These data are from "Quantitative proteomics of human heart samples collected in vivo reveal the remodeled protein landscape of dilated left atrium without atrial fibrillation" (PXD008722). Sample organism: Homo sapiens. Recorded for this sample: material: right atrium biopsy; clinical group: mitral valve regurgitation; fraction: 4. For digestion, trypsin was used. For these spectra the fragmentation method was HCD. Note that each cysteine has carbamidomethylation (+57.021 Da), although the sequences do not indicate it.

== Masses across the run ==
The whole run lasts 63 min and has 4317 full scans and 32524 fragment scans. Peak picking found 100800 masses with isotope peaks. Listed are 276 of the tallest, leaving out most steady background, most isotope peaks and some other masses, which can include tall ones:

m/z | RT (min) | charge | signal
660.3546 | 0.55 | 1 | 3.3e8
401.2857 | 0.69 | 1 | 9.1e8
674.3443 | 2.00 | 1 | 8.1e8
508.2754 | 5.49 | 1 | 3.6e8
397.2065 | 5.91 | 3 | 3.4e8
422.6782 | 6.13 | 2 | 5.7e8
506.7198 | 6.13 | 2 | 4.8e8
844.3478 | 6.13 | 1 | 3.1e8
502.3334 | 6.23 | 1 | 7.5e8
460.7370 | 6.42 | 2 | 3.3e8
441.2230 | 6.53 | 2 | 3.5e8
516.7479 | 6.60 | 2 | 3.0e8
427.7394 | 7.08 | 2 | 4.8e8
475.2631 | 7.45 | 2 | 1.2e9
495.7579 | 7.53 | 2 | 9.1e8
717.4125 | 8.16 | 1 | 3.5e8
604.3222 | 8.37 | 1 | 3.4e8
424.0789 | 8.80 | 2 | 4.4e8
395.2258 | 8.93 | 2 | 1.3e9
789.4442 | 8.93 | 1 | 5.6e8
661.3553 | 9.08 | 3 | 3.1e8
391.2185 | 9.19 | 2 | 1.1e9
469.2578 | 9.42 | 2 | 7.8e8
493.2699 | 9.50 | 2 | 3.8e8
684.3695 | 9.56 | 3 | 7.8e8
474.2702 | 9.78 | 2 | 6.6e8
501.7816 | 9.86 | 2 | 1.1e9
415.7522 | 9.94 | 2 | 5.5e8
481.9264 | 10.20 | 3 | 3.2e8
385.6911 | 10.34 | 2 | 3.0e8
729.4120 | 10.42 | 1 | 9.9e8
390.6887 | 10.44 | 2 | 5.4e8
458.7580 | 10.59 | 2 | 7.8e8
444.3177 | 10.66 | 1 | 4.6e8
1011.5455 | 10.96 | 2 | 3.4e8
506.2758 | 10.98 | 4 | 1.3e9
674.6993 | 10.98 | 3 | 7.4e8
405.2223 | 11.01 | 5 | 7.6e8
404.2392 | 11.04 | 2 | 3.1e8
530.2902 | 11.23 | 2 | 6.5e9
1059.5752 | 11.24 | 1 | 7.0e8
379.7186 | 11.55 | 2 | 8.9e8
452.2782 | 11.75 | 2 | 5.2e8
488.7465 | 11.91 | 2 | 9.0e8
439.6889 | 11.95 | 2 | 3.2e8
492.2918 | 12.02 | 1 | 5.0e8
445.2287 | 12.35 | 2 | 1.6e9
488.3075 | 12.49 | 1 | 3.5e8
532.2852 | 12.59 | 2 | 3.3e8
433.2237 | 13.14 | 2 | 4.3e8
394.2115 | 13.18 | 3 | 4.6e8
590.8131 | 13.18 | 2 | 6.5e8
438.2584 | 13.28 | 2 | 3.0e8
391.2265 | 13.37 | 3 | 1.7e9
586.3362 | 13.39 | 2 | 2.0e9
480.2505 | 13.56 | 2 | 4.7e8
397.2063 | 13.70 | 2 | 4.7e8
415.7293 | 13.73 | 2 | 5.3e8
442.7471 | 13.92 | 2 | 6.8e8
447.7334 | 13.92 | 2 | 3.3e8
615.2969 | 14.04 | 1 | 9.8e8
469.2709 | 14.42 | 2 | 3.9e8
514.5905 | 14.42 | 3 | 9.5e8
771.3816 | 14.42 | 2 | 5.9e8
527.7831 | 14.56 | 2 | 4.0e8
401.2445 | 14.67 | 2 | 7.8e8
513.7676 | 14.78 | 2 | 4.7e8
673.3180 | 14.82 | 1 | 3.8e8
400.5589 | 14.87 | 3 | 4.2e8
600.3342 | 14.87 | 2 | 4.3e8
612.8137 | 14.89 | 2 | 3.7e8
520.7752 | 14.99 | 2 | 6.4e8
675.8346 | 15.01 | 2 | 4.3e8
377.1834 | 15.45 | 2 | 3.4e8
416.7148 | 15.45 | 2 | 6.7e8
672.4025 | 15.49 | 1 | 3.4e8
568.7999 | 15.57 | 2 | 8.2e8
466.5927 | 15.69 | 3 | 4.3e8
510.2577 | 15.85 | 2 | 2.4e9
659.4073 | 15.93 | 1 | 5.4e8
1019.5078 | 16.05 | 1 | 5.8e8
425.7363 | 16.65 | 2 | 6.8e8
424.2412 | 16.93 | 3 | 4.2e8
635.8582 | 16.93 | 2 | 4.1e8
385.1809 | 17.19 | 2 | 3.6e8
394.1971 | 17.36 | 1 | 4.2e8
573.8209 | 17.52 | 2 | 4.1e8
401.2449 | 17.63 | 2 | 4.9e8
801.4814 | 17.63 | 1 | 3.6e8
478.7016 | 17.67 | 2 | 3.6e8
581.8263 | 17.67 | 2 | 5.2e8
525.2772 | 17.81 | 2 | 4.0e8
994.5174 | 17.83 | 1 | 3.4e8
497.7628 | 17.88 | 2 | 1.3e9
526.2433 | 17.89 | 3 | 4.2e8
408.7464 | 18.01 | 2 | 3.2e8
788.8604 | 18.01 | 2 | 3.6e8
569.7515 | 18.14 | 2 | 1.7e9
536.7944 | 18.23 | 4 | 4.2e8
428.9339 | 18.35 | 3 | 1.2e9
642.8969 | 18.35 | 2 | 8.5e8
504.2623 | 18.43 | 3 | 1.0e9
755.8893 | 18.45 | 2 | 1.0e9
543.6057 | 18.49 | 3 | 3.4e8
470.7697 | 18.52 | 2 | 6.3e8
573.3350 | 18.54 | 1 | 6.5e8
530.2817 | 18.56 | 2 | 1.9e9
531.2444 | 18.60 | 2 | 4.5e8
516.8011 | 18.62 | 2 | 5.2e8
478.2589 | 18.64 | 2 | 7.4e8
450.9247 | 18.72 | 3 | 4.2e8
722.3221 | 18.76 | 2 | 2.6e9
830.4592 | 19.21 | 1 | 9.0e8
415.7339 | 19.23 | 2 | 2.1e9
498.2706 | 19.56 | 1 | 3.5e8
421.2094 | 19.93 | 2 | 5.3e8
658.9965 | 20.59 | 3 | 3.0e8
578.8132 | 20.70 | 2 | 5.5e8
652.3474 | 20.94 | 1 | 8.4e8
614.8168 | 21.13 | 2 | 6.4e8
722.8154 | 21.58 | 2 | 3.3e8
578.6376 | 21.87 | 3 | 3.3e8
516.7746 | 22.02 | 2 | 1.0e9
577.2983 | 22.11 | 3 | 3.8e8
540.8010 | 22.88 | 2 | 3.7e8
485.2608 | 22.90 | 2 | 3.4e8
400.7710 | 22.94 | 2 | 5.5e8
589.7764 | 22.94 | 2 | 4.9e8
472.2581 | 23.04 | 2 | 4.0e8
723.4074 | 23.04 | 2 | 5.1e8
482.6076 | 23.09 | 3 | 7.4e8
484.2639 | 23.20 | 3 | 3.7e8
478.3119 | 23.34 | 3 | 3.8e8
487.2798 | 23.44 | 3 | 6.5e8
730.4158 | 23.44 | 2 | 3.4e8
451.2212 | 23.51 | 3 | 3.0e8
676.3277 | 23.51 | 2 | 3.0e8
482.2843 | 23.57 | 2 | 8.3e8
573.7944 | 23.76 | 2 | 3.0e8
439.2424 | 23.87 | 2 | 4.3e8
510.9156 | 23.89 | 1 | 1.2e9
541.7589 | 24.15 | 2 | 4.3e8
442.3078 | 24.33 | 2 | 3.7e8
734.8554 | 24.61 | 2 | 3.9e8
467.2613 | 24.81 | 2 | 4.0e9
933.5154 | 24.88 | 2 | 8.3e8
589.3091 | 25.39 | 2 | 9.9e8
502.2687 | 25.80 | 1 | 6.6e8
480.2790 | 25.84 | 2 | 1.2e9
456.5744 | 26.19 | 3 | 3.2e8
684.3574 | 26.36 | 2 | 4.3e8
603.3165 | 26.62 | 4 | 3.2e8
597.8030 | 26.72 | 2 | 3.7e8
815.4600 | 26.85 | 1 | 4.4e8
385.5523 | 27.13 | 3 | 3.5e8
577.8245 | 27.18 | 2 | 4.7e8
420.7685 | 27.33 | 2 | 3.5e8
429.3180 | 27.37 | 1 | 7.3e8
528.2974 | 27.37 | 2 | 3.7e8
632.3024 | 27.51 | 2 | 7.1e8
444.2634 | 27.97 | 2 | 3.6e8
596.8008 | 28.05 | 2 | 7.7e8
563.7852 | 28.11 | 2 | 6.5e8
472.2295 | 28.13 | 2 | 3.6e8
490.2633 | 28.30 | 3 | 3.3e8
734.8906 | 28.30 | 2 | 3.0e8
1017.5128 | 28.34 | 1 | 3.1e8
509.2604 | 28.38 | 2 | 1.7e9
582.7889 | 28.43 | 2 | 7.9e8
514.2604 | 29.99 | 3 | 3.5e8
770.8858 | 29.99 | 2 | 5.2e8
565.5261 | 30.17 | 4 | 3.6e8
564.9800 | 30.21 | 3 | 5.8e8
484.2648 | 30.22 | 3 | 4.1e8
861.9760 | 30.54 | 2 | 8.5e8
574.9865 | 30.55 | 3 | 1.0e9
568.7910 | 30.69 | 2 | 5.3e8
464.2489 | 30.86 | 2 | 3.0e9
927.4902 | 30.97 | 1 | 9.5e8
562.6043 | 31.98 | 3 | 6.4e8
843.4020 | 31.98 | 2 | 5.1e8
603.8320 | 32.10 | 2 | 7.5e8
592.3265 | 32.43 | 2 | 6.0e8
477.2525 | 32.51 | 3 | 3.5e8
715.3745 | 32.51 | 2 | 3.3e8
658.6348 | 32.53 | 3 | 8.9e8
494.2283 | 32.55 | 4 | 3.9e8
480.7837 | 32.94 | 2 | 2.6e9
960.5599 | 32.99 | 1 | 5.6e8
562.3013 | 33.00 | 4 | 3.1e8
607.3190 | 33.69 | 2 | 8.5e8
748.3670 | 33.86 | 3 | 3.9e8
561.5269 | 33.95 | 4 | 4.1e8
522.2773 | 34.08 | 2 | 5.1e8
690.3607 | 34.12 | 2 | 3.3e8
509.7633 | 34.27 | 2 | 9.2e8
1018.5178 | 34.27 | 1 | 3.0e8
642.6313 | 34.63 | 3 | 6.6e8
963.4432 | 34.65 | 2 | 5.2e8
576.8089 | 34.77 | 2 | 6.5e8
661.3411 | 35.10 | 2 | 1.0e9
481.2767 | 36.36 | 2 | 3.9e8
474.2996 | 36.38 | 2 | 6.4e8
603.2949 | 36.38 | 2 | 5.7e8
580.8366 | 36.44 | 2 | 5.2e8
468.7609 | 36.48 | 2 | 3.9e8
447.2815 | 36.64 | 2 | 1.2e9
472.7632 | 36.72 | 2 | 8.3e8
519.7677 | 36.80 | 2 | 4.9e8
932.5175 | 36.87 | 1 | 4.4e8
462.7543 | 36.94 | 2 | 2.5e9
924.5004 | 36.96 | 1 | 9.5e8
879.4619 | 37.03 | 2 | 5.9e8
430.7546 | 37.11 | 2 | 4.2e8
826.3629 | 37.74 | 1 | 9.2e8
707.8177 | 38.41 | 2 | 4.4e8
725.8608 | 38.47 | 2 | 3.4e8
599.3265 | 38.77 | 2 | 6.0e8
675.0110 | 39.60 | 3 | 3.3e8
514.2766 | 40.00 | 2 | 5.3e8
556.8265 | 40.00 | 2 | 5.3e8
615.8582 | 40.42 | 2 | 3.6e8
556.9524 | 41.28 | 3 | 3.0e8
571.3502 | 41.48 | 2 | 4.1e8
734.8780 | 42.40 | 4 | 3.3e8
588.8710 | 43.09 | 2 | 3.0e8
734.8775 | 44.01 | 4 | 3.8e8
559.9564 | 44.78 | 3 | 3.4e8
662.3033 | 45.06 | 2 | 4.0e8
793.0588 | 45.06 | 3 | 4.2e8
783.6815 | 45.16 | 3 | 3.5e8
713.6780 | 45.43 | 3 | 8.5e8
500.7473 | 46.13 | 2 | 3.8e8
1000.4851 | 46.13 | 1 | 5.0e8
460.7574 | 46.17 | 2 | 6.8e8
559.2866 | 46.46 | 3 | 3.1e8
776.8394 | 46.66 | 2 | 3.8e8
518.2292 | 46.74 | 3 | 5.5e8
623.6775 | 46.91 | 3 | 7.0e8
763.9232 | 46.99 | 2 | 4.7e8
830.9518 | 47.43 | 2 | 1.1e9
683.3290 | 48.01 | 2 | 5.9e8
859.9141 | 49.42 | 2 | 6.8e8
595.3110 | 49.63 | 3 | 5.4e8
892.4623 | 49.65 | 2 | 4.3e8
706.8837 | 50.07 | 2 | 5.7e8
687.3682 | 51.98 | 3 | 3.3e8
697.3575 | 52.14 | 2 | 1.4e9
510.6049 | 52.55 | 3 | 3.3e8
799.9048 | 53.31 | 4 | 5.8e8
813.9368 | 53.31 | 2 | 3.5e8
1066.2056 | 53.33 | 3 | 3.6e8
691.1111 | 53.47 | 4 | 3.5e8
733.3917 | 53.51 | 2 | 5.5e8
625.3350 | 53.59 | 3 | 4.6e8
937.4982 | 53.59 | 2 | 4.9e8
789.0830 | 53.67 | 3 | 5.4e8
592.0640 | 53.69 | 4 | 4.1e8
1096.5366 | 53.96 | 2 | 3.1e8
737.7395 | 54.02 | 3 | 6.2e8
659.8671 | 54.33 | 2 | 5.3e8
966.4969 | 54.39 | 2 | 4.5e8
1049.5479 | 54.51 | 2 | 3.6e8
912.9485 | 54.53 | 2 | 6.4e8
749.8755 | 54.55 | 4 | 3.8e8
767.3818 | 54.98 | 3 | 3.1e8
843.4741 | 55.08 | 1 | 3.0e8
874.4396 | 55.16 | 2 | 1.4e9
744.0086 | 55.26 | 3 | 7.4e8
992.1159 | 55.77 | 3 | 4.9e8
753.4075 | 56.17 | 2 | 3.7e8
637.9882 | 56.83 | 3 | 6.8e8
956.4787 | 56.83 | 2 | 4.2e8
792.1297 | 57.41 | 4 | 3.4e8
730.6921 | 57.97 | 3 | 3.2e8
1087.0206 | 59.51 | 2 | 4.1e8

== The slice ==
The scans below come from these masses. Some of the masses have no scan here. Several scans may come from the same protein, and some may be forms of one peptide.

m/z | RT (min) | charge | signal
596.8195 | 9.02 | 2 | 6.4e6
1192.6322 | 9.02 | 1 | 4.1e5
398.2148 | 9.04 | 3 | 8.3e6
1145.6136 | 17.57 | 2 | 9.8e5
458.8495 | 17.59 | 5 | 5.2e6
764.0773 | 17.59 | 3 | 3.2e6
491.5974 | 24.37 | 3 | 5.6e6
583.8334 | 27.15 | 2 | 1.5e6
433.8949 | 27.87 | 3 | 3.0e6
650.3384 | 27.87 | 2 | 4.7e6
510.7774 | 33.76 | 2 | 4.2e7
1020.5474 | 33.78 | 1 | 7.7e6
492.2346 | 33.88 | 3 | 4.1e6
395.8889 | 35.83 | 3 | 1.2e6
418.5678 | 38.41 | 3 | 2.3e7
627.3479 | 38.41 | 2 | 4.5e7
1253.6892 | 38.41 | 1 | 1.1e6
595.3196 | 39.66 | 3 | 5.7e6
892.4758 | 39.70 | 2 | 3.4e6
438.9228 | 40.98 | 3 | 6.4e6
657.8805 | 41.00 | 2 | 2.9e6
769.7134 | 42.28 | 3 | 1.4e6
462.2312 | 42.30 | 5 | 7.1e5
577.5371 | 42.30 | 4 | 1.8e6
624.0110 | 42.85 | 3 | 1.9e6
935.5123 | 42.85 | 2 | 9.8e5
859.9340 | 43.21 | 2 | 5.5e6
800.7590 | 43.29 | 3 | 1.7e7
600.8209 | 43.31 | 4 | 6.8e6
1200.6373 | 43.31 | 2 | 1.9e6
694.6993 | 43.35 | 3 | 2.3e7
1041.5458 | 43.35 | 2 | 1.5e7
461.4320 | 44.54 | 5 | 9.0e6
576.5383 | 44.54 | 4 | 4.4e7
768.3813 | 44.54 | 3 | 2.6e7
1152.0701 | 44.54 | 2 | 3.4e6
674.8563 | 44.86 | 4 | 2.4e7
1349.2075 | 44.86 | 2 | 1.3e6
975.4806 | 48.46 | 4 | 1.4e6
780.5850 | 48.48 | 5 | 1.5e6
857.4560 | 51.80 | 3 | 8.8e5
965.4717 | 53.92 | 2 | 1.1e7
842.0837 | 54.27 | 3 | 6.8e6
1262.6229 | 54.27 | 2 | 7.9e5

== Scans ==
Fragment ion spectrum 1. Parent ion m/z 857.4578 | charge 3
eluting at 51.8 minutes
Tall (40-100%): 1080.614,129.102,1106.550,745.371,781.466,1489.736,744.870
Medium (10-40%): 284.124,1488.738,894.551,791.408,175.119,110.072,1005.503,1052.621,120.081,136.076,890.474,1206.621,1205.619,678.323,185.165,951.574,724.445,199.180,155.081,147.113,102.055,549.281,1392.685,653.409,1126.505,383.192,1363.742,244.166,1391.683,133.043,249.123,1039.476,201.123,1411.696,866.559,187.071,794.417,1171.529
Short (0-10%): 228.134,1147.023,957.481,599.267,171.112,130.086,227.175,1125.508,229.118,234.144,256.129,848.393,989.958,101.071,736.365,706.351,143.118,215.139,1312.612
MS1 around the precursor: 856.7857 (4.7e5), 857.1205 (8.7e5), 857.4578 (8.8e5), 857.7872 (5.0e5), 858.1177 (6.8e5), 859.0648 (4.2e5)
Candidates:
  VRAVNIAGIGEPGEVTDVIEMKDR via the M+2 peak, probability 99%
From: Titin (TTN, Q8WZ42)
Annotation: 102.055 immonium E, 120.081 b2-NH3²⁺, 143.118 int(AV-CO), 155.081 int(PG), 171.112 int(AV), 175.119 y1, 187.071 int(GE), 201.123 int(VT), 228.134 int(NI), 229.118 int(EV), 284.124 int(GEP), 383.192 int(PGEV), 549.281 y4, 599.267 int(PGEVTD), 653.409 b6, 678.323 y5, 724.445 b7, 736.365 y13-NH3²⁺, 744.870 y13²⁺, 745.371 y13²⁺ M+1, 781.466 b8, 791.408 y6, 866.559 a9, 890.474 y7, 894.551 b9, 951.574 b10, 1005.503 y8, 1052.621 a11, 1080.614 b11, 1106.550 y9, 1205.619 y10, 1206.621 y10 M+1, 1363.742 b14, 1391.683 y12, 1392.685 y12 M+1, 1488.738 y13, 1489.736 y13 M+1

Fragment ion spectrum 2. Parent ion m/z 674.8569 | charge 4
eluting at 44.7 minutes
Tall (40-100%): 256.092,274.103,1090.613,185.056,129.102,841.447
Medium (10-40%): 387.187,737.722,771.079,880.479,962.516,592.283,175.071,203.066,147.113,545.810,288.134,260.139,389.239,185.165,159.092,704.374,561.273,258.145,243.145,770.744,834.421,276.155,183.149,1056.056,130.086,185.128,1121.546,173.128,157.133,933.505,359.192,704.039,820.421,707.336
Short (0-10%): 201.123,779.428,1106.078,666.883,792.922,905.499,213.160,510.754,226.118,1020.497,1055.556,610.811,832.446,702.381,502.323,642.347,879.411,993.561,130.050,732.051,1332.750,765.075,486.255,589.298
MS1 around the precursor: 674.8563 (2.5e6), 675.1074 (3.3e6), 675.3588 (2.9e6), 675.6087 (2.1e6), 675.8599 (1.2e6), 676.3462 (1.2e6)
Candidates:
  DSALVTWNKPHDGGKPITNYILEK, probability 99%
From: Titin (TTN, Q8WZ42)
Annotation: 129.102 y1-H2O, 130.086 y1-NH3, 147.113 y1, 157.133 int(AL-CO), 159.092 immonium W, 173.128 int(VT-CO), 175.071 a2, 185.056 b2-H2O, 185.128 int(AL), 185.165 int(LV-CO), 201.123 int(VT), 203.066 b2, 213.160 int(LV), 243.145 int(NK), 256.092 b3-H2O, 258.145 y2-H2O, 260.139 int(TW-CO), 274.103 b3, 276.155 y2, 288.134 int(TW), 359.192 a4, 387.187 b4, 389.239 y3, 486.255 b5, 502.323 y4, 545.810 y9²⁺, 589.298 int(PITNY), 592.283 int(PHDGGK), 666.883 y12²⁺, 702.381 int(PITNYI), 704.039 y18³⁺, 704.374 y18³⁺ M+1, 737.722 y19³⁺, 770.744 y20³⁺, 771.079 y20³⁺ M+1, 779.428 y6, 792.922 y14²⁺, 832.446 y15-H2O²⁺, 841.447 y15²⁺, 880.479 y7, 905.499 y16²⁺, 962.516 y17²⁺, 993.561 y8, 1055.556 y18²⁺, 1056.056 y18²⁺ M+1, 1090.613 y9, 1106.078 y19²⁺, 1332.750 y12

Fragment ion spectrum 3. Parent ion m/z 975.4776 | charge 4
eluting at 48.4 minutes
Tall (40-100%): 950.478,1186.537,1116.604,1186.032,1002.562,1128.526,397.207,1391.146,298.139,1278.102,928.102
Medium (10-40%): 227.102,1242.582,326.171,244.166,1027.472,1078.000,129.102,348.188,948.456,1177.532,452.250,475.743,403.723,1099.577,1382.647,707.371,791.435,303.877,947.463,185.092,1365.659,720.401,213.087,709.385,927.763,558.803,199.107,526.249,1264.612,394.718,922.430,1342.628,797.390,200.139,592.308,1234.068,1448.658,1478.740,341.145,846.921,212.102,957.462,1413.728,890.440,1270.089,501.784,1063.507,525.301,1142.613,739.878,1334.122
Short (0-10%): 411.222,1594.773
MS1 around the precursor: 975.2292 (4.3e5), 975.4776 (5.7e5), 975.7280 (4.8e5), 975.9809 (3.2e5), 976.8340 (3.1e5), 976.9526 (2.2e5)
Candidates:
  DPIAKPSPPVNPEAIDTTCNSVDLTWQPPRHDGGSK via the M+2 peak, probability 99%
From: Titin (TTN, Q8WZ42)
Annotation: 129.102 y1-H2O, 185.092 a2, 199.107 int(PE-CO), 200.139 int(AK), 212.102 int(NP), 213.087 b2, 227.102 int(PE), 298.139 int(PEA), 326.171 b3, 341.145 int(NPE), 348.188 y4, 394.718 b8-H2O²⁺, 397.207 b4, 403.723 b8²⁺, 411.222 int(PEAI), 452.250 b9²⁺, 475.743 y9²⁺, 501.784 b10²⁺, 525.301 b5, 526.249 int(PEAID), 558.803 b11²⁺, 592.308 int(PSPPVN), 707.371 b14²⁺, 709.385 b7, 739.878 y13²⁺, 797.390 y14²⁺, 846.921 y15²⁺, 890.440 y16²⁺, 927.763 y25³⁺, 928.102 y25³⁺ M+1, 947.463 y17²⁺, 950.478 y9, 1002.562 b10, 1027.472 y18²⁺, 1063.507 y29³⁺, 1078.000 y19²⁺, 1099.577 b11-NH3, 1116.604 b11, 1128.526 y20²⁺, 1177.532 y21-NH3²⁺, 1186.032 y21²⁺, 1186.537 y21²⁺ M+1, 1234.068 y22-NH3²⁺, 1242.582 y22²⁺, 1264.612 y11, 1278.102 y23²⁺, 1334.122 y24-NH3²⁺, 1342.628 y24²⁺, 1365.659 y12, 1382.647 y25-NH3²⁺, 1391.146 y25²⁺, 1413.728 b14, 1478.740 y13, 1594.773 y29²⁺

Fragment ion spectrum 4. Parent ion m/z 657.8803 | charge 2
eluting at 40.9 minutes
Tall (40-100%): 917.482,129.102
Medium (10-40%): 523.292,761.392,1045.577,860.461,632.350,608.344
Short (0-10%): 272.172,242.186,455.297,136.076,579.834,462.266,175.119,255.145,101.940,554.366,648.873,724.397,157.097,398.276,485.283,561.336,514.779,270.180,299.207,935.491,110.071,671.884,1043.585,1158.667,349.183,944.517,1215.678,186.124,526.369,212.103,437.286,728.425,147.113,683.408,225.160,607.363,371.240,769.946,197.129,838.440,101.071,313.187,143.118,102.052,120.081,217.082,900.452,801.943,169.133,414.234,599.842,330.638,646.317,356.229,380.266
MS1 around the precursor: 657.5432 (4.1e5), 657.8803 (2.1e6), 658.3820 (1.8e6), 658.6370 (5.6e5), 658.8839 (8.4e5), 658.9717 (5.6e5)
Candidates:
  VGLKGVEFNVPR, probability 99%
From: Titin (TTN, Q8WZ42)
Annotation: 120.081 immonium F, 129.102 a2, 157.097 b2, 169.133 int(VP-CO), 175.119 y1, 186.124 int(KG), 197.129 int(VP), 242.186 a3, 255.145 y2-NH3, 270.180 b3, 272.172 y2, 299.207 int(GLK), 356.229 int(GLKG), 371.240 y3, 380.266 b4-H2O, 398.276 b4, 414.234 int(KGVE), 437.286 b5-H2O, 455.297 b5, 485.283 y4, 514.779 y9-NH3²⁺, 523.292 y9²⁺, 526.369 a6, 554.366 b6, 579.834 y10²⁺, 608.344 y11²⁺, 632.350 y5, 648.873 precursor-H2O²⁺, 683.408 b7, 761.392 y6, 860.461 y7, 900.452 y8-NH3, 917.482 y8, 944.517 b9, 1043.585 b10, 1045.577 y9, 1158.667 y10, 1215.678 y11

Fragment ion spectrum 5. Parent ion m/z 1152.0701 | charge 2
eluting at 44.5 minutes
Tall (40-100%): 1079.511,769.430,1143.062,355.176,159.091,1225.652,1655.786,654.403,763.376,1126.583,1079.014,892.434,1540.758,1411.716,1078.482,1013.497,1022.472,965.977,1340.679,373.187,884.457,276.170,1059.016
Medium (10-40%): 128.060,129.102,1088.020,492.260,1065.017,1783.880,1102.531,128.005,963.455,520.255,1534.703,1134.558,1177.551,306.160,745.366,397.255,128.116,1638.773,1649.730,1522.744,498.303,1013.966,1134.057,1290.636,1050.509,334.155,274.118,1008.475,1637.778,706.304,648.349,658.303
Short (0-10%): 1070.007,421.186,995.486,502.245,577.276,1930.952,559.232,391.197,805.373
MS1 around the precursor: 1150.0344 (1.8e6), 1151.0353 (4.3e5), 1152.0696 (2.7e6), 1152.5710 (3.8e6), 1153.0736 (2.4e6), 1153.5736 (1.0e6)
Candidates:
  VSWFKDEADVLEDDRTHIK, probability 99%
From: Titin (TTN, Q8WZ42)
Annotation: 129.102 y1-H2O, 159.091 immonium W, 274.118 int(SW), 276.170 int(FK), 306.160 int(WF-CO), 334.155 int(WF), 355.176 b3-H2O, 373.187 b3, 391.197 int(FKD), 397.255 y3, 421.186 int(SWF), 492.260 a4, 498.303 y4, 502.245 b4-H2O, 520.255 b4, 577.276 int(WFKD), 648.349 b5, 654.403 y5, 745.366 b6-H2O, 763.376 b6, 769.430 y6, 884.457 y7, 963.455 b8, 965.977 y16²⁺, 995.486 y8-H2O, 1013.497 y8, 1013.966 b17-NH3²⁺, 1022.472 b17²⁺, 1050.509 y17-NH3²⁺, 1059.016 y17²⁺, 1070.007 b18-H2O²⁺, 1078.482 b9, 1079.014 b18²⁺, 1079.511 b18²⁺ M+1, 1102.531 y18²⁺, 1126.583 y9, 1143.062 precursor-H2O²⁺, 1177.551 b10, 1225.652 y10, 1290.636 b11, 1340.679 y11, 1411.716 y12, 1522.744 y13-H2O, 1534.703 b13, 1540.758 y13, 1637.778 y14-H2O, 1638.773 y14-H2O M+1, 1649.730 b14, 1655.786 y14, 1783.880 y15, 1930.952 y16

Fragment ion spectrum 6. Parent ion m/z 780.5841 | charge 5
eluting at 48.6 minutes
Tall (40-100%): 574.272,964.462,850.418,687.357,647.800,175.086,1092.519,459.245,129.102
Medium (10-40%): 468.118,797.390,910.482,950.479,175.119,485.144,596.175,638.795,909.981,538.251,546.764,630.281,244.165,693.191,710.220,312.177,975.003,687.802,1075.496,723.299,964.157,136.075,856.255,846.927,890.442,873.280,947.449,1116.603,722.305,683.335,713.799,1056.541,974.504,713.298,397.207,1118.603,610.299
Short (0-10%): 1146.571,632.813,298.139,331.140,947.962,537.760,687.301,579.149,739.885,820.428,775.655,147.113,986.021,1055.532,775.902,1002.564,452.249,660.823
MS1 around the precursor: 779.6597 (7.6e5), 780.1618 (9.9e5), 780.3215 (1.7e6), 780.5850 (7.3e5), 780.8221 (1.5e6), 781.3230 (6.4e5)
Candidates:
  DPIAKPSPPVNPEAIDTTCNSVDLTWQPPRHDGGSK via the M+2 peak, probability 90%
From: Titin (TTN, Q8WZ42)
Annotation: 129.102 y1-H2O, 147.113 y1, 397.207 b4, 452.249 b9²⁺, 632.813 y11²⁺, 683.335 y12²⁺, 797.390 y14²⁺, 846.927 y15²⁺, 890.442 y16²⁺, 950.479 y9, 1002.564 b10, 1092.519 y30³⁺, 1116.603 b11

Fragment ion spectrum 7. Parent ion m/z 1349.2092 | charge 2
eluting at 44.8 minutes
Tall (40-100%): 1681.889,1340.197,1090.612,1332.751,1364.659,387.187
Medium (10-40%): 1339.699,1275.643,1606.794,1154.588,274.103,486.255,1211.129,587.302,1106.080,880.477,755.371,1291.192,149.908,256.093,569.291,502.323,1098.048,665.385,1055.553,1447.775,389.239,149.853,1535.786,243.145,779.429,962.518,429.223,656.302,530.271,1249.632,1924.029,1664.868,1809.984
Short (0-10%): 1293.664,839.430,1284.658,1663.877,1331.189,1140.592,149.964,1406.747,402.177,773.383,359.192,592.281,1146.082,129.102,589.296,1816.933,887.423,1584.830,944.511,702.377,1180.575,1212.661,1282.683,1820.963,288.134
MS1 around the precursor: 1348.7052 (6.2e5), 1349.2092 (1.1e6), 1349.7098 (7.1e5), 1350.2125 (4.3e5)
Candidates:
  DSALVTWNKPHDGGKPITNYILEK via the M+1 peak, probability 99%
From: Titin (TTN, Q8WZ42)
Annotation: 129.102 y1-H2O, 243.145 int(NK), 256.093 b3-H2O, 274.103 b3, 288.134 int(TW), 359.192 a4, 387.187 b4, 389.239 y3, 402.177 int(TWN), 429.223 int(WNK), 486.255 b5, 502.323 y4, 530.271 int(TWNK), 569.291 b6-H2O, 587.302 b6, 589.296 int(PITNY), 592.281 int(PHDGGK), 665.385 y5, 702.377 int(PITNYI), 755.371 b7-H2O, 773.383 b7, 779.429 y6, 880.477 y7, 887.423 b8, 962.518 y17²⁺, 1055.553 y18²⁺, 1090.612 y9, 1098.048 b20²⁺, 1106.080 y19²⁺, 1146.082 b21-NH3²⁺, 1154.588 b21²⁺, 1211.129 b22²⁺, 1249.632 b11, 1275.643 b23²⁺, 1282.683 y23-NH3²⁺, 1291.192 y23²⁺, 1332.751 y12, 1339.699 precursor-H2O²⁺, 1340.197 precursor-NH3²⁺, 1364.659 b12, 1447.775 y13, 1584.830 y14, 1606.794 b15, 1663.877 y15-H2O, 1664.868 y15-NH3, 1681.889 y15, 1809.984 y16, 1816.933 b17, 1924.029 y17

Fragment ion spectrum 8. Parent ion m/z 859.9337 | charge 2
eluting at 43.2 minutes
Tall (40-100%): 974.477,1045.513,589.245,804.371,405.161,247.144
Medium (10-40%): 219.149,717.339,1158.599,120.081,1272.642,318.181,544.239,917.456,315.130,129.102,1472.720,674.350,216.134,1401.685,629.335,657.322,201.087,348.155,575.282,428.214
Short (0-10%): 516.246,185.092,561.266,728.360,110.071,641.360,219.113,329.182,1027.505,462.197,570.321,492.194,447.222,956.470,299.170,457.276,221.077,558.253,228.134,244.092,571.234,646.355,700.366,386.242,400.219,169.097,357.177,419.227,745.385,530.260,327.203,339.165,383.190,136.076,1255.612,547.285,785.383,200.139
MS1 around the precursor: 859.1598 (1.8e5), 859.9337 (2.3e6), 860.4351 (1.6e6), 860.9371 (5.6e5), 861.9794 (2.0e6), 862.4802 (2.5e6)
Candidates:
  VFAENLAGLSKPSPSSD, probability 99%
From: Titin (TTN, Q8WZ42)
Annotation: 120.081 immonium F, 185.092 int(PS), 200.139 int(NL-CO), 201.087 int(AE), 216.134 int(SK), 219.113 int(FA), 219.149 a2, 221.077 y2, 228.134 int(NL), 244.092 int(EN), 247.144 b2, 299.170 int(NLA), 315.130 int(AEN), 318.181 b3, 329.182 int(AGLS), 339.165 int(ENL-H2O), 348.155 int(FAE), 357.177 int(ENL), 386.242 int(GLSK), 400.219 int(SKPS), 405.161 y4, 419.227 a4, 428.214 int(AENL), 447.222 b4, 462.197 int(FAEN), 492.194 y5, 544.239 b5-NH3, 561.266 b5, 571.234 y6-H2O, 589.245 y6, 646.355 a6, 657.322 b6-NH3, 674.350 b6, 717.339 y7, 728.360 b7-NH3, 745.385 b7, 785.383 b8-NH3, 804.371 y8, 917.456 y9, 956.470 y10-H2O, 974.477 y10, 1027.505 y11-H2O, 1045.513 y11, 1158.599 y12, 1255.612 y13-NH3, 1272.642 y13, 1401.685 y14, 1472.720 y15

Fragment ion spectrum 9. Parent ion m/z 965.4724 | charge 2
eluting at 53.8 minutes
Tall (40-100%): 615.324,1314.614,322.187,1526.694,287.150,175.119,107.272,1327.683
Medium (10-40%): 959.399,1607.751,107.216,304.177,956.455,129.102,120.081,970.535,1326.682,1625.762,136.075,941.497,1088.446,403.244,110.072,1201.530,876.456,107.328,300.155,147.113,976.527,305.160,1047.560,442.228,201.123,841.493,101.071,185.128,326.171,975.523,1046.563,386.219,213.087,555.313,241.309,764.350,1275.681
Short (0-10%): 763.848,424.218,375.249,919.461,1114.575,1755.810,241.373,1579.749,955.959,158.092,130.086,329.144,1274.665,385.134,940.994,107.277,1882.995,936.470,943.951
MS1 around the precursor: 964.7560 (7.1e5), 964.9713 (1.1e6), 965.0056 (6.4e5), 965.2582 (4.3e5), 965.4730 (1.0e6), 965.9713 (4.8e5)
Candidates:
  FRVPDLLEGCQYEFR via the M+1 peak, probability 99%
From: Titin (TTN, Q8WZ42)
Annotation: 101.071 immonium Q, 120.081 immonium F, 136.075 immonium Y, 158.092 y1-NH3, 175.119 y1, 213.087 int(PD), 287.150 b2-NH3, 300.155 int(LEG), 304.177 b2, 305.160 y2-NH3, 322.187 y2, 326.171 int(PDL), 375.249 a3, 386.219 b3-NH3, 403.244 b3, 615.324 b5, 763.848 y12²⁺, 764.350 y12²⁺ M+1, 841.493 b7, 955.959 precursor-H2O²⁺, 956.455 precursor-NH3²⁺, 959.399 y7, 970.535 b8, 1088.446 y8, 1201.530 y9, 1314.614 y10, 1526.694 y12, 1579.749 a13, 1607.751 b13, 1625.762 y13

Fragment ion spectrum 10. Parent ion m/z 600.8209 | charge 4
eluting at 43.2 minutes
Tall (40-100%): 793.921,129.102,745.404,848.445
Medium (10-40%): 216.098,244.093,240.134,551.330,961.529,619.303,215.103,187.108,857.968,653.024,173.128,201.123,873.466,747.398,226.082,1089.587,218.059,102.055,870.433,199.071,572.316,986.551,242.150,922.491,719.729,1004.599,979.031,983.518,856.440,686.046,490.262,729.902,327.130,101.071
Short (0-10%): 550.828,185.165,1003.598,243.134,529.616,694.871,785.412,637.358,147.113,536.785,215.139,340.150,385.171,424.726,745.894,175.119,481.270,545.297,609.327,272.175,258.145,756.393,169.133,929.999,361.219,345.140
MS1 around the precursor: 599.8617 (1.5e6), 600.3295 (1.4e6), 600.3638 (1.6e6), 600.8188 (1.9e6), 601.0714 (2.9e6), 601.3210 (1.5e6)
Candidates:
  NETVIEKPTDALQITKEEVSR, probability 99%
From: Titin (TTN, Q8WZ42)
Annotation: 101.071 immonium Q, 102.055 immonium E, 173.128 int(TV-CO), 175.119 y1, 187.108 int(VS), 201.123 int(TV), 215.139 int(IT), 216.098 a2, 226.082 b2-H2O, 240.134 int(EK-H2O), 242.150 int(LQ), 243.134 int(IE), 244.093 b2, 258.145 int(EK), 327.130 b3-H2O, 345.140 b3, 361.219 y3, 385.171 int(PTDA), 424.726 y7²⁺, 481.270 y8²⁺, 490.262 y4, 529.616 y14³⁺, 536.785 y9-NH3²⁺, 545.297 y9²⁺, 572.316 y15³⁺, 619.303 y5, 637.358 y11²⁺, 653.024 y17³⁺, 686.046 y18³⁺, 694.871 y12²⁺, 719.729 y19³⁺, 747.398 y6, 785.412 y14-NH3²⁺, 793.921 y14²⁺, 848.445 y7, 857.968 y15²⁺, 922.491 y16²⁺, 961.529 y8, 979.031 y17²⁺, 1089.587 y9

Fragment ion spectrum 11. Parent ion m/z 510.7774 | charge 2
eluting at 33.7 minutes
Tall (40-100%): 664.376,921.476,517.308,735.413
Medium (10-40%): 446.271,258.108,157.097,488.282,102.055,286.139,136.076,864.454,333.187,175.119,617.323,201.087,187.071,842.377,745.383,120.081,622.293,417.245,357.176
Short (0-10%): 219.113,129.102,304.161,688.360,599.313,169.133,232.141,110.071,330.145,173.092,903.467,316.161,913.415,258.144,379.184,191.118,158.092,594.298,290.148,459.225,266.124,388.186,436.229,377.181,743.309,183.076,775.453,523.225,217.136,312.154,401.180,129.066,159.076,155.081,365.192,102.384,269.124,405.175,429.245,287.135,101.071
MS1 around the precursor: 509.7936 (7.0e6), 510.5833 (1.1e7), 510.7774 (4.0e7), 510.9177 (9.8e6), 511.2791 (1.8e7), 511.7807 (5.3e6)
Candidates:
  VGEAFALTGR, probability 99%
From: Titin (TTN, Q8WZ42)
Annotation: 102.055 immonium E, 120.081 immonium F, 129.102 a2, 157.097 b2, 158.092 y1-NH3, 159.076 int(TG), 173.092 int(EA-CO), 175.119 y1, 183.076 int(EA-H2O), 187.071 int(GE), 191.118 int(AF-CO), 201.087 int(EA), 219.113 int(AF), 232.141 y2, 258.108 int(GEA), 258.144 a3, 286.139 b3, 290.148 int(AFA), 316.161 y3-NH3, 333.187 y3, 357.176 b4, 405.175 int(GEAF), 429.245 y4-NH3, 446.271 y4, 517.308 y5, 664.376 y6, 688.360 b7, 735.413 y7, 864.454 y8, 903.467 y9-H2O, 921.476 y9

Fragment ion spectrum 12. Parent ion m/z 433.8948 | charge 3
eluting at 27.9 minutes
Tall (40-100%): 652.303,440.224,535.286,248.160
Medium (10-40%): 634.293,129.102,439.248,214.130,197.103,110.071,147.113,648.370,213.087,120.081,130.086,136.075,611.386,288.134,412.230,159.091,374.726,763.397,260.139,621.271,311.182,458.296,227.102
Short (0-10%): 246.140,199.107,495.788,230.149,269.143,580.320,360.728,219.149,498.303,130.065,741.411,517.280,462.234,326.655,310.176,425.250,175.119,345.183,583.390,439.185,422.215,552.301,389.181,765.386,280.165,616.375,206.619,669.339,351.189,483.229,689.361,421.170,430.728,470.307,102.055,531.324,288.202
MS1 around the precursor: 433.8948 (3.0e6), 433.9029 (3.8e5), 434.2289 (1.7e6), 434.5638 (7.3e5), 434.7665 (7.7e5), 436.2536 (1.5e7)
Candidates:
  GRPEPDITWTK, probability 99%
From: Titin (TTN, Q8WZ42)
Annotation: 102.055 immonium E, 129.102 y1-H2O, 130.086 y1-NH3, 147.113 y1, 159.091 immonium W, 197.103 b2-NH3, 199.107 int(PE-CO), 213.087 int(PD), 214.130 b2, 227.102 int(PE), 230.149 y2-H2O, 248.160 y2, 260.139 b5-H2O²⁺, 269.143 b5²⁺, 288.134 int(TW), 311.182 b3, 326.655 b6²⁺, 389.181 int(TWT), 412.230 a4, 422.215 b4-H2O, 430.728 y7²⁺, 439.185 int(PEPD), 440.224 b4, 517.280 y4-H2O, 535.286 y4, 634.293 b6-H2O, 648.370 y5, 652.303 b6, 763.397 y6, 765.386 b7

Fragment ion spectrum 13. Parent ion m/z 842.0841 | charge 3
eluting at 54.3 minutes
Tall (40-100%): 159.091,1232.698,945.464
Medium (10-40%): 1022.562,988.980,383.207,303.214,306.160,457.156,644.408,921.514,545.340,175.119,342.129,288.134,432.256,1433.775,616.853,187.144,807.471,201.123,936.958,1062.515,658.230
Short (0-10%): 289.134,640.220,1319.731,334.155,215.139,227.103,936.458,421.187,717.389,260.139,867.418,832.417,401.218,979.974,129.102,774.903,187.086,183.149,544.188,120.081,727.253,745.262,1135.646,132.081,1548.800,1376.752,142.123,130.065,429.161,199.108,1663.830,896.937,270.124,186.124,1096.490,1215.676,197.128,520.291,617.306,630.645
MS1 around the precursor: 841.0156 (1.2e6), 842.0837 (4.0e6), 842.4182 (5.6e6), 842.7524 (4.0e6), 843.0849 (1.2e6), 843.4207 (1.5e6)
Candidates:
  LTWFSPEDDGGSPITNYVIEKR, probability 99%
From: Titin (TTN, Q8WZ42)
Annotation: 120.081 immonium F, 159.091 immonium W, 175.119 y1, 187.144 a2, 197.128 b2-H2O, 199.108 int(PE-CO), 215.139 b2, 227.103 int(PE), 260.139 int(TW-CO), 270.124 int(TW-H2O), 288.134 int(TW), 303.214 y2, 306.160 int(WF-CO), 334.155 int(WF), 342.129 int(PED), 383.207 b3-H2O, 401.218 b3, 421.187 int(WFS), 429.161 int(SPED), 432.256 y3, 457.156 int(PEDD), 545.340 y4, 616.853 y10²⁺, 617.306 b5-H2O, 644.408 y5, 717.389 y13²⁺, 774.903 y14²⁺, 807.471 y6, 832.417 y15²⁺, 896.937 y16²⁺, 921.514 y7, 936.458 y17-H2O²⁺, 936.958 y17-NH3²⁺, 945.464 y17²⁺, 979.974 y18-H2O²⁺, 988.980 y18²⁺, 1022.562 y8, 1062.515 y19²⁺, 1135.646 y9, 1215.676 y10-NH3, 1232.698 y10, 1319.731 y11, 1376.752 y12, 1433.775 y13, 1548.800 y14, 1663.830 y15

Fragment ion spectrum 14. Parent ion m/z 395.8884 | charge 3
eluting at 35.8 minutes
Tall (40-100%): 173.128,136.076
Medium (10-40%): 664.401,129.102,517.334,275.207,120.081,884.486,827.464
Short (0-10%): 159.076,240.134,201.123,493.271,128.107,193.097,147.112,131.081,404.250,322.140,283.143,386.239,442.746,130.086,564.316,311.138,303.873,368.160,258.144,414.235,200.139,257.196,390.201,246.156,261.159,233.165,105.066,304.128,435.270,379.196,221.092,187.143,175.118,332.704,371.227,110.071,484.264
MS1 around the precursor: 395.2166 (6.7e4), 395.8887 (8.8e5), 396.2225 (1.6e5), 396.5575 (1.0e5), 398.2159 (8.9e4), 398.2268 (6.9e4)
Candidates:
  SITGYFLEKK, probability 99%
From: Titin (TTN, Q8WZ42)
Annotation: 120.081 immonium F, 129.102 y1-H2O, 130.086 y1-NH3, 131.081 int(TG-CO), 136.076 immonium Y, 147.112 y1, 159.076 int(TG), 173.128 a2, 193.097 int(GY-CO), 201.123 b2, 221.092 int(GY), 233.165 int(FL-CO), 240.134 int(EK-H2O), 257.196 y2-H2O, 258.144 int(EK), 261.159 int(FL), 275.207 y2, 283.143 int(YF-CO), 304.128 int(TGY-H2O), 311.138 int(YF), 322.140 int(TGY), 332.704 y5²⁺, 368.160 int(GYF), 371.227 int(LEK), 386.239 y3-H2O, 390.201 int(FLE), 404.250 y3, 414.235 y6²⁺, 442.746 y7²⁺, 484.264 y8-H2O²⁺, 493.271 y8²⁺, 517.334 y4, 664.401 y5, 827.464 y6, 884.486 y7

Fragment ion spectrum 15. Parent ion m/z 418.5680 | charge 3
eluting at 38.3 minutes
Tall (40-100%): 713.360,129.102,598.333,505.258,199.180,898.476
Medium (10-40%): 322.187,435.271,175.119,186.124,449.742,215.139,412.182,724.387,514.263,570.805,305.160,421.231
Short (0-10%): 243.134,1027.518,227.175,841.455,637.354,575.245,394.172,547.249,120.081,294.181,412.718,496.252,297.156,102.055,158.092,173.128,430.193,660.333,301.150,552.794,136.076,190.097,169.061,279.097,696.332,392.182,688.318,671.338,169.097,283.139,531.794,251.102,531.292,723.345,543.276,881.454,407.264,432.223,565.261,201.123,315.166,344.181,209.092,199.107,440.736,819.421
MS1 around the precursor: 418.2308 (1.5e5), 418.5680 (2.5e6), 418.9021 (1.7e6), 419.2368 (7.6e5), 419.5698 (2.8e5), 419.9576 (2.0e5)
Candidates:
  LLEGKDYIFR, probability 99%
From: Titin (TTN, Q8WZ42)
Annotation: 102.055 immonium E, 120.081 immonium F, 136.076 immonium Y, 158.092 y1-NH3, 175.119 y1, 186.124 int(GK), 199.180 a2, 215.139 int(LE-CO), 227.175 b2, 243.134 int(LE), 251.102 int(DY-CO), 279.097 int(DY), 297.156 int(EGK-H2O), 301.150 int(GKD), 305.160 y2-NH3, 315.166 int(EGK), 322.187 y2, 392.182 int(DYI), 412.718 y6-NH3²⁺, 421.231 y6²⁺, 430.193 int(EGKD), 435.271 y3, 440.736 y7-H2O²⁺, 449.742 y7²⁺, 505.258 y8-H2O²⁺, 514.263 y8²⁺, 531.292 b9-H2O²⁺, 531.794 b9-H2O²⁺ M+1, 570.805 y9²⁺, 598.333 y4, 696.332 y5-NH3, 713.360 y5, 819.421 b7, 841.455 y6, 881.454 y7-NH3, 898.476 y7, 1027.518 y8

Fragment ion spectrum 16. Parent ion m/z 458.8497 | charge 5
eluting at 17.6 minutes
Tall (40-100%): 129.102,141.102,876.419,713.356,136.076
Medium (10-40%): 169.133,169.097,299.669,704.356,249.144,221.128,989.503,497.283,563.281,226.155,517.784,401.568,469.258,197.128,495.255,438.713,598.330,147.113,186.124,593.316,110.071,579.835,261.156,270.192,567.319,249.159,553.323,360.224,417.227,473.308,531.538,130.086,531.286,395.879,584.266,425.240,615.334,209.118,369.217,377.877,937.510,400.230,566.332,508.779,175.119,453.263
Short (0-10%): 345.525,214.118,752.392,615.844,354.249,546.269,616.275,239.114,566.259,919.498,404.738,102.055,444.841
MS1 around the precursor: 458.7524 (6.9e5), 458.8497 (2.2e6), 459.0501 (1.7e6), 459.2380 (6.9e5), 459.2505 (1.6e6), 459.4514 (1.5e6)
Candidates:
  APPKKPDNKEPVLYDTHVNK, probability 99%
From: Titin (TTN, Q8WZ42)
Annotation: 102.055 immonium E, 110.071 immonium H, 129.102 y1-H2O, 130.086 y1-NH3, 136.076 immonium Y, 141.102 a2, 147.113 y1, 169.097 b2, 169.133 int(PV-CO), 186.124 int(VN-CO), 197.128 int(PV), 214.118 int(VN), 226.155 int(PK), 239.114 int(TH), 249.144 y4²⁺, 261.156 y2, 299.669 y5²⁺, 354.249 int(PKK), 360.224 y3, 395.879 y10³⁺, 438.713 y7²⁺, 495.255 y8²⁺, 497.283 y4, 566.332 int(PKKPD), 584.266 int(PDNKE), 593.316 y10²⁺, 598.330 y5, 713.356 y6, 876.419 y7, 989.503 y8

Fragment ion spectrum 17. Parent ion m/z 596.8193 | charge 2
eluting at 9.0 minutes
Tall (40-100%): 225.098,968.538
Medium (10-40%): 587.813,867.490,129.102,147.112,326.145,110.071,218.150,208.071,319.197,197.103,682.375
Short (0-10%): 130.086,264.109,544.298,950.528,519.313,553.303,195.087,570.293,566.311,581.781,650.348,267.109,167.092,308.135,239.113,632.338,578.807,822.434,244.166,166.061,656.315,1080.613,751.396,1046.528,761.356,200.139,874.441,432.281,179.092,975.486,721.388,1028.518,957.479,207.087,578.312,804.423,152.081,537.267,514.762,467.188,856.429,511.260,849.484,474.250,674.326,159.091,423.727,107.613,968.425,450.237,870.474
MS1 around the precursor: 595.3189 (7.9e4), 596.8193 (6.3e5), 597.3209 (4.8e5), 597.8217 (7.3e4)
Candidates:
  SHTGKYSITAK, probability 99%
From: Titin (TTN, Q8WZ42)
Annotation: 110.071 immonium H, 129.102 y1-H2O, 130.086 y1-NH3, 147.112 y1, 197.103 a2, 200.139 y2-H2O, 207.087 b2-H2O, 218.150 y2, 225.098 b2, 239.113 int(HT), 308.135 b3-H2O, 319.197 y3, 326.145 b3, 432.281 y4, 450.237 int(TGKY), 511.260 b5, 514.762 b10-H2O²⁺, 519.313 y5, 544.298 y10-H2O²⁺, 553.303 y10²⁺, 587.813 precursor-H2O²⁺, 656.315 b6-H2O, 674.326 b6, 682.375 y6, 761.356 b7, 849.484 y8-H2O, 856.429 b8-H2O, 867.490 y8, 874.441 b8, 950.528 y9-H2O, 957.479 b9-H2O, 968.538 y9, 975.486 b9, 1028.518 b10-H2O, 1046.528 b10

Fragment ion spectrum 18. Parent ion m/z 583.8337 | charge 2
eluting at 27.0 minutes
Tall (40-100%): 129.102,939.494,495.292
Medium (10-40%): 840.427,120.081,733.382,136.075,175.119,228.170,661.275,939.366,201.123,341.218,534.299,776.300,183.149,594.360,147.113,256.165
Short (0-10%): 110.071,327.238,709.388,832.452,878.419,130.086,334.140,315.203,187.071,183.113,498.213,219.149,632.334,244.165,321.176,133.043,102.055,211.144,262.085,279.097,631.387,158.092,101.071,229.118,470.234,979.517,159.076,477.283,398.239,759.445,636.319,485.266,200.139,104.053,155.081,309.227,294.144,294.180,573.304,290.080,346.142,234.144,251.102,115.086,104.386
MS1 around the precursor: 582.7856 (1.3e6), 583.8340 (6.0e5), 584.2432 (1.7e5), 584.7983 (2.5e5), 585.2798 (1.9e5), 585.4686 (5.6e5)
Candidates:
  VKVMDVPGPPK, probability 99%
From: Titin (TTN, Q8WZ42)
Annotation: 104.053 immonium M, 129.102 y1-H2O, 130.086 y1-NH3, 147.113 y1, 211.144 b2-NH3, 228.170 b2, 244.165 y2, 309.227 b3-H2O, 327.238 b3, 341.218 y3, 346.142 int(VMD), 398.239 y4, 495.292 y5, 534.299 y10²⁺, 573.304 b5, 594.360 y6, 709.388 y7, 840.427 y8, 939.494 y9

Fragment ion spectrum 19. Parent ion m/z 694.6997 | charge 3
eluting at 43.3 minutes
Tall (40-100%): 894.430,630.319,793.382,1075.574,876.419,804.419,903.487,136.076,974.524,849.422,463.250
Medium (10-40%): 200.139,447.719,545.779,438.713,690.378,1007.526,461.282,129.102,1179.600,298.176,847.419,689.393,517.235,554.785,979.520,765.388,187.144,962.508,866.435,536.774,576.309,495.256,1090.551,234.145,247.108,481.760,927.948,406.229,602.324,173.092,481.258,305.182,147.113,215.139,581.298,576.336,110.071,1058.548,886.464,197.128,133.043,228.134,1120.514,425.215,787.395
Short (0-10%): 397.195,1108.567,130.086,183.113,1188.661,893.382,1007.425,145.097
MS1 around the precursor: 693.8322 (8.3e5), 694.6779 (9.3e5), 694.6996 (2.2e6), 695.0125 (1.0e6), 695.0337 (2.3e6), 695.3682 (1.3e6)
Candidates:
  RSDTGLYTITAVNNLGTASK, probability 99%
From: Titin (TTN, Q8WZ42)
Annotation: 129.102 y1-H2O, 130.086 y1-NH3, 136.076 immonium Y, 145.097 int(TA-CO), 147.113 y1, 173.092 int(TA), 187.144 int(TI-CO), 197.128 int(TI-H2O), 200.139 int(NL-CO), 215.139 int(TI), 228.134 int(NL), 234.145 y2, 305.182 y3, 397.195 b7²⁺, 406.229 y4, 438.713 b8-H2O²⁺, 447.719 b8²⁺, 463.250 y5, 495.256 b9-H2O²⁺, 517.235 b5, 545.779 b10-H2O²⁺, 554.785 b10²⁺, 576.336 y6, 581.298 b11-H2O²⁺, 602.324 a6, 630.319 b6, 690.378 y7, 765.388 a7, 787.395 y8-NH3, 793.382 b7, 804.419 y8, 866.435 a8, 876.419 b8-H2O, 886.464 y9-NH3, 894.430 b8, 903.487 y9, 974.524 y10, 1058.548 y11-NH3, 1075.574 y11, 1090.551 b10-H2O, 1108.567 b10, 1179.600 b11, 1188.661 y12

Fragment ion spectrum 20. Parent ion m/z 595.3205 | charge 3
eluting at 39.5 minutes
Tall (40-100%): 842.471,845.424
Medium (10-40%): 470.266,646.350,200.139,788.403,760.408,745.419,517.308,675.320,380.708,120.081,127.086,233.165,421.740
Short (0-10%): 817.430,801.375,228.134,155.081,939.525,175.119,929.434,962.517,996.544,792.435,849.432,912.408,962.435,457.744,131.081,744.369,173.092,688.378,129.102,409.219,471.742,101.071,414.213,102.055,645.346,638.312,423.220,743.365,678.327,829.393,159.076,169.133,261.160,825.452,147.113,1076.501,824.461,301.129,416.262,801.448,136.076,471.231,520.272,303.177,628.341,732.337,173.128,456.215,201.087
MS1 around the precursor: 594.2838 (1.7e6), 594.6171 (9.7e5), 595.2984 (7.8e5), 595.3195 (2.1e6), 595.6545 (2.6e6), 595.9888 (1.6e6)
Candidates:
  AENRFGIGPPVETIQR, probability 99%
From: Titin (TTN, Q8WZ42)
Annotation: 101.071 immonium Q, 102.055 immonium E, 120.081 immonium F, 127.086 int(GP-CO), 155.081 int(GP), 173.092 a2, 175.119 y1, 201.087 b2, 228.134 int(GIG), 303.177 y2, 414.213 b8-H2O²⁺, 416.262 y3, 421.740 y7²⁺, 423.220 b8²⁺, 470.266 y8²⁺, 471.231 b4, 471.742 b9²⁺, 517.308 y4, 520.272 b10²⁺, 628.341 y5-H2O, 646.350 y5, 675.320 b6, 745.419 y6, 760.408 a7, 788.403 b7, 792.435 y14²⁺, 817.430 a8, 824.461 y7-H2O, 825.452 y7-NH3, 842.471 y7, 845.424 b8, 939.525 y8, 996.544 y9

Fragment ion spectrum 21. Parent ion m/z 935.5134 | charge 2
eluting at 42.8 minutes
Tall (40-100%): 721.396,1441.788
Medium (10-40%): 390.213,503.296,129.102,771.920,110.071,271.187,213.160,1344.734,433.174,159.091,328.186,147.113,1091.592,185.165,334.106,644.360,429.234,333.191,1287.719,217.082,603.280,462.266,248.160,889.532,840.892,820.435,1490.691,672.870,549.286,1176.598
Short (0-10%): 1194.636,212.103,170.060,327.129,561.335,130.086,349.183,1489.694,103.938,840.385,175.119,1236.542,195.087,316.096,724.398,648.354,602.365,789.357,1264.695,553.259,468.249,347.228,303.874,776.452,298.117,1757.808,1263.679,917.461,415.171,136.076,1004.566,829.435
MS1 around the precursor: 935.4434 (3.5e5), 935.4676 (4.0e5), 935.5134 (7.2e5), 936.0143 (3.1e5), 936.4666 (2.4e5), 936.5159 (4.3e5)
Candidates:
  VLDTPGPVSDLKVSDVTK, probability 99%
From: Titin (TTN, Q8WZ42)
Annotation: 129.102 y1-H2O, 130.086 y1-NH3, 147.113 y1, 185.165 a2, 213.160 b2, 217.082 int(DT), 248.160 y2, 328.186 b3, 347.228 y3, 429.234 b4, 549.286 y5, 553.259 int(PGPVSD), 644.360 y12²⁺, 648.354 y6, 672.870 y13²⁺, 721.396 y14²⁺, 771.920 y15²⁺, 776.452 y7, 820.435 y16-H2O²⁺, 829.435 y16²⁺, 889.532 y8, 1004.566 y9, 1091.592 y10, 1287.719 y12, 1344.734 y13, 1441.788 y14

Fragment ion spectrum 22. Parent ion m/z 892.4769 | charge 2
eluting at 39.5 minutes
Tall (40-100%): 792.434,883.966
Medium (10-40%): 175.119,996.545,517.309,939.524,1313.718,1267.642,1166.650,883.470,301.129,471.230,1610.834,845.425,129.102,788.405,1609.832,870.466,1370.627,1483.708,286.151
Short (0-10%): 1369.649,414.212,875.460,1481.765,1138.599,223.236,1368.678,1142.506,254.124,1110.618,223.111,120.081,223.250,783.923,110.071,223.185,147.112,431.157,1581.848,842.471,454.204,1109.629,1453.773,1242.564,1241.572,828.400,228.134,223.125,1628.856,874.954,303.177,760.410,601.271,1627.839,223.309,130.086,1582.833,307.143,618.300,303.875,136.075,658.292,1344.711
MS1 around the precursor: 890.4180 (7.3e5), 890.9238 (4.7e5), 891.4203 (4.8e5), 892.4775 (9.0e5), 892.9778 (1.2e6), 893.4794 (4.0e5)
The same neutral mass as scan 20, at another charge and at about the same time. The peaks in common include that scan's b8, y1, y2, y4, y7, y8, y9 and y14²⁺.
Candidates:
  AENRFGIGPPVETIQR, probability 99%
From: Titin (TTN, Q8WZ42)
Annotation: 120.081 immonium F, 175.119 y1, 228.134 int(GIG), 286.151 y2-NH3, 303.177 y2, 414.212 b8-H2O²⁺, 454.204 b4-NH3, 471.230 b4, 517.309 y4, 601.271 b5-NH3, 618.300 b5, 658.292 b6-NH3, 760.410 a7, 783.923 y14-NH3²⁺, 788.405 b7, 792.434 y14²⁺, 828.400 b8-NH3, 842.471 y7, 845.425 b8, 883.470 precursor-H2O²⁺, 883.966 precursor-NH3²⁺, 939.524 y8, 996.545 y9, 1109.629 y10, 1138.599 b11, 1166.650 y11, 1267.642 b12, 1313.718 y12, 1368.678 b13, 1453.773 a14, 1481.765 b14, 1609.832 b15, 1610.834 b15 M+1

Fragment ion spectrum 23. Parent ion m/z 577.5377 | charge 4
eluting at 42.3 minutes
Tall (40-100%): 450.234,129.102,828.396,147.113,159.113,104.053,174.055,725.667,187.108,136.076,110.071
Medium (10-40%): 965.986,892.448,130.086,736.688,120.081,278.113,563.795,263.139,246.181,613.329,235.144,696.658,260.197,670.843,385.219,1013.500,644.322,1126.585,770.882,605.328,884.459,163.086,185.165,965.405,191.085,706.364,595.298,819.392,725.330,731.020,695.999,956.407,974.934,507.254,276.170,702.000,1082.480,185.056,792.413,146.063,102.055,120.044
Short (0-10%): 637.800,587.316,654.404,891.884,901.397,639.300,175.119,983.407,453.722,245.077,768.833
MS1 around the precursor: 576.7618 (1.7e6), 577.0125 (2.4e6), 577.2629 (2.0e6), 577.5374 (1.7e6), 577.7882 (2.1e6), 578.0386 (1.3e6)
Compared with scan 5, this peptide measures about 4.00 Da heavier. Shared peaks include that scan's y5, y7, y8, y9 and y16²⁺. Shifted by that mass: that scan's b9 to 1082.480.
Candidates:
  VSW(kyn)FKDEADVLEDDRTHIK, probability 90%
From: Titin (TTN, Q8WZ42)
Annotation: 102.055 immonium E, 110.071 immonium H, 120.081 immonium F, 129.102 y1-H2O, 130.086 y1-NH3, 147.113 y1, 159.113 a2, 187.108 b2, 245.077 int(DE), 260.197 y2, 276.170 int(FK), 278.113 int(SW(kyn)), 385.219 y6²⁺, 507.254 y8²⁺, 563.795 y9²⁺, 595.298 y15³⁺, 613.329 y10²⁺, 639.300 b11-NH3²⁺, 644.322 y16³⁺, 654.404 y5, 670.843 y11²⁺, 706.364 y12²⁺, 736.688 y18³⁺, 770.882 y13²⁺, 819.392 y14-H2O²⁺, 828.396 y14²⁺, 884.459 y7, 892.448 y15²⁺, 965.986 y16²⁺, 1013.500 y8, 1082.480 b9, 1126.585 y9

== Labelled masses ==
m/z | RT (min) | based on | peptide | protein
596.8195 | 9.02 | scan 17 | SHTGKYSITAK | TTN
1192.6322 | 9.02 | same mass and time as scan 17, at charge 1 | SHTGKYSITAK | TTN
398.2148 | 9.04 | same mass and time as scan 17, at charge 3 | SHTGKYSITAK | TTN
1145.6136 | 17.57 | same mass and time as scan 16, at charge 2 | APPKKPDNKEPVLYDTHVNK | TTN
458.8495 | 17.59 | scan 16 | APPKKPDNKEPVLYDTHVNK | TTN
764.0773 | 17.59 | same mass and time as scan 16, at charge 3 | APPKKPDNKEPVLYDTHVNK | TTN
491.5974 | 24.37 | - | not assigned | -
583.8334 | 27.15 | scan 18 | VKVMDVPGPPK | TTN
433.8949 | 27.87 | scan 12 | GRPEPDITWTK | TTN
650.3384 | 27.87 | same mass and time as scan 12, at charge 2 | GRPEPDITWTK | TTN
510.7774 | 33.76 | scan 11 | VGEAFALTGR | TTN
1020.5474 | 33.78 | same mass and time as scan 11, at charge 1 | VGEAFALTGR | TTN
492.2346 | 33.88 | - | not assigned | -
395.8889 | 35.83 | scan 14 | SITGYFLEKK | TTN
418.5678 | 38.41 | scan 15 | LLEGKDYIFR | TTN
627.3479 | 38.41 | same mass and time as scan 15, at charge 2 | LLEGKDYIFR | TTN
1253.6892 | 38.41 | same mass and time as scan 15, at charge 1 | LLEGKDYIFR | TTN
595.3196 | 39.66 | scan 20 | AENRFGIGPPVETIQR | TTN
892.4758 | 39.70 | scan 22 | AENRFGIGPPVETIQR | TTN
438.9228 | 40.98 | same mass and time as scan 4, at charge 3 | VGLKGVEFNVPR | TTN
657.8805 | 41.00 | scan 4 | VGLKGVEFNVPR | TTN
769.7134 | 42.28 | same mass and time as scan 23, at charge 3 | VSW(kyn)FKDEADVLEDDRTHIK | TTN
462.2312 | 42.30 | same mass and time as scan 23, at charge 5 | VSW(kyn)FKDEADVLEDDRTHIK | TTN
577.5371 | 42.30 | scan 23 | VSW(kyn)FKDEADVLEDDRTHIK | TTN
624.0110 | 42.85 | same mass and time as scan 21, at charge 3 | VLDTPGPVSDLKVSDVTK | TTN
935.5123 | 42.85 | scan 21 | VLDTPGPVSDLKVSDVTK | TTN
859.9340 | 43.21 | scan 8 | VFAENLAGLSKPSPSSD | TTN
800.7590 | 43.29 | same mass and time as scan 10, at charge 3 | NETVIEKPTDALQITKEEVSR | TTN
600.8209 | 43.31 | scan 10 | NETVIEKPTDALQITKEEVSR | TTN
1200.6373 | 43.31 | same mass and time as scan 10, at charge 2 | NETVIEKPTDALQITKEEVSR | TTN
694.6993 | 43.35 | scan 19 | RSDTGLYTITAVNNLGTASK | TTN
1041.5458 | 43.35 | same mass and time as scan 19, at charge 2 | RSDTGLYTITAVNNLGTASK | TTN
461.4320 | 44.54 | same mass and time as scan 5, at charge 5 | VSWFKDEADVLEDDRTHIK | TTN
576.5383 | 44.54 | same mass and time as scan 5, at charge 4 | VSWFKDEADVLEDDRTHIK | TTN
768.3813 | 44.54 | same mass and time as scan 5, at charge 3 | VSWFKDEADVLEDDRTHIK | TTN
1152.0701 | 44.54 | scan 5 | VSWFKDEADVLEDDRTHIK | TTN
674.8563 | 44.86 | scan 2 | DSALVTWNKPHDGGKPITNYILEK | TTN
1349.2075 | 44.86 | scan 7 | DSALVTWNKPHDGGKPITNYILEK via the M+1 peak | TTN
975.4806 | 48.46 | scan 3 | DPIAKPSPPVNPEAIDTTCNSVDLTWQPPRHDGGSK via the M+2 peak | TTN
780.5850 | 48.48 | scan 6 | DPIAKPSPPVNPEAIDTTCNSVDLTWQPPRHDGGSK via the M+2 peak | TTN
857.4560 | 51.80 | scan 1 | VRAVNIAGIGEPGEVTDVIEMKDR via the M+2 peak | TTN
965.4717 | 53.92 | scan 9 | FRVPDLLEGCQYEFR via the M+1 peak | TTN
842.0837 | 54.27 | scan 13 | LTWFSPEDDGGSPITNYVIEKR | TTN
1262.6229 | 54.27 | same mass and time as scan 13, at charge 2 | LTWFSPEDDGGSPITNYVIEKR | TTN

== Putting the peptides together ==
- Scans 1, 2, 3, 4, 5, 6, 7, 8, 9, 10, 11, 12, 13, 14, 15, 16, 17, 18, 19, 20, 21, 22 and 23: 19 peptides of Titin (TTN, Q8WZ42). These scans cover residues 16362-16382, 16583-16594, 16811-16821, 16833-16843, 16914-16929, 17080-17099, 17115-17134, 17422-17445, 17562-17583, 17759-17768, 17777-17795, 17903-17912, 17953-17976, 17998-18012, 18035-18070, 18704-18720, 18861-18871, 19353-19362 and 19622-19639 of its 34350 residues.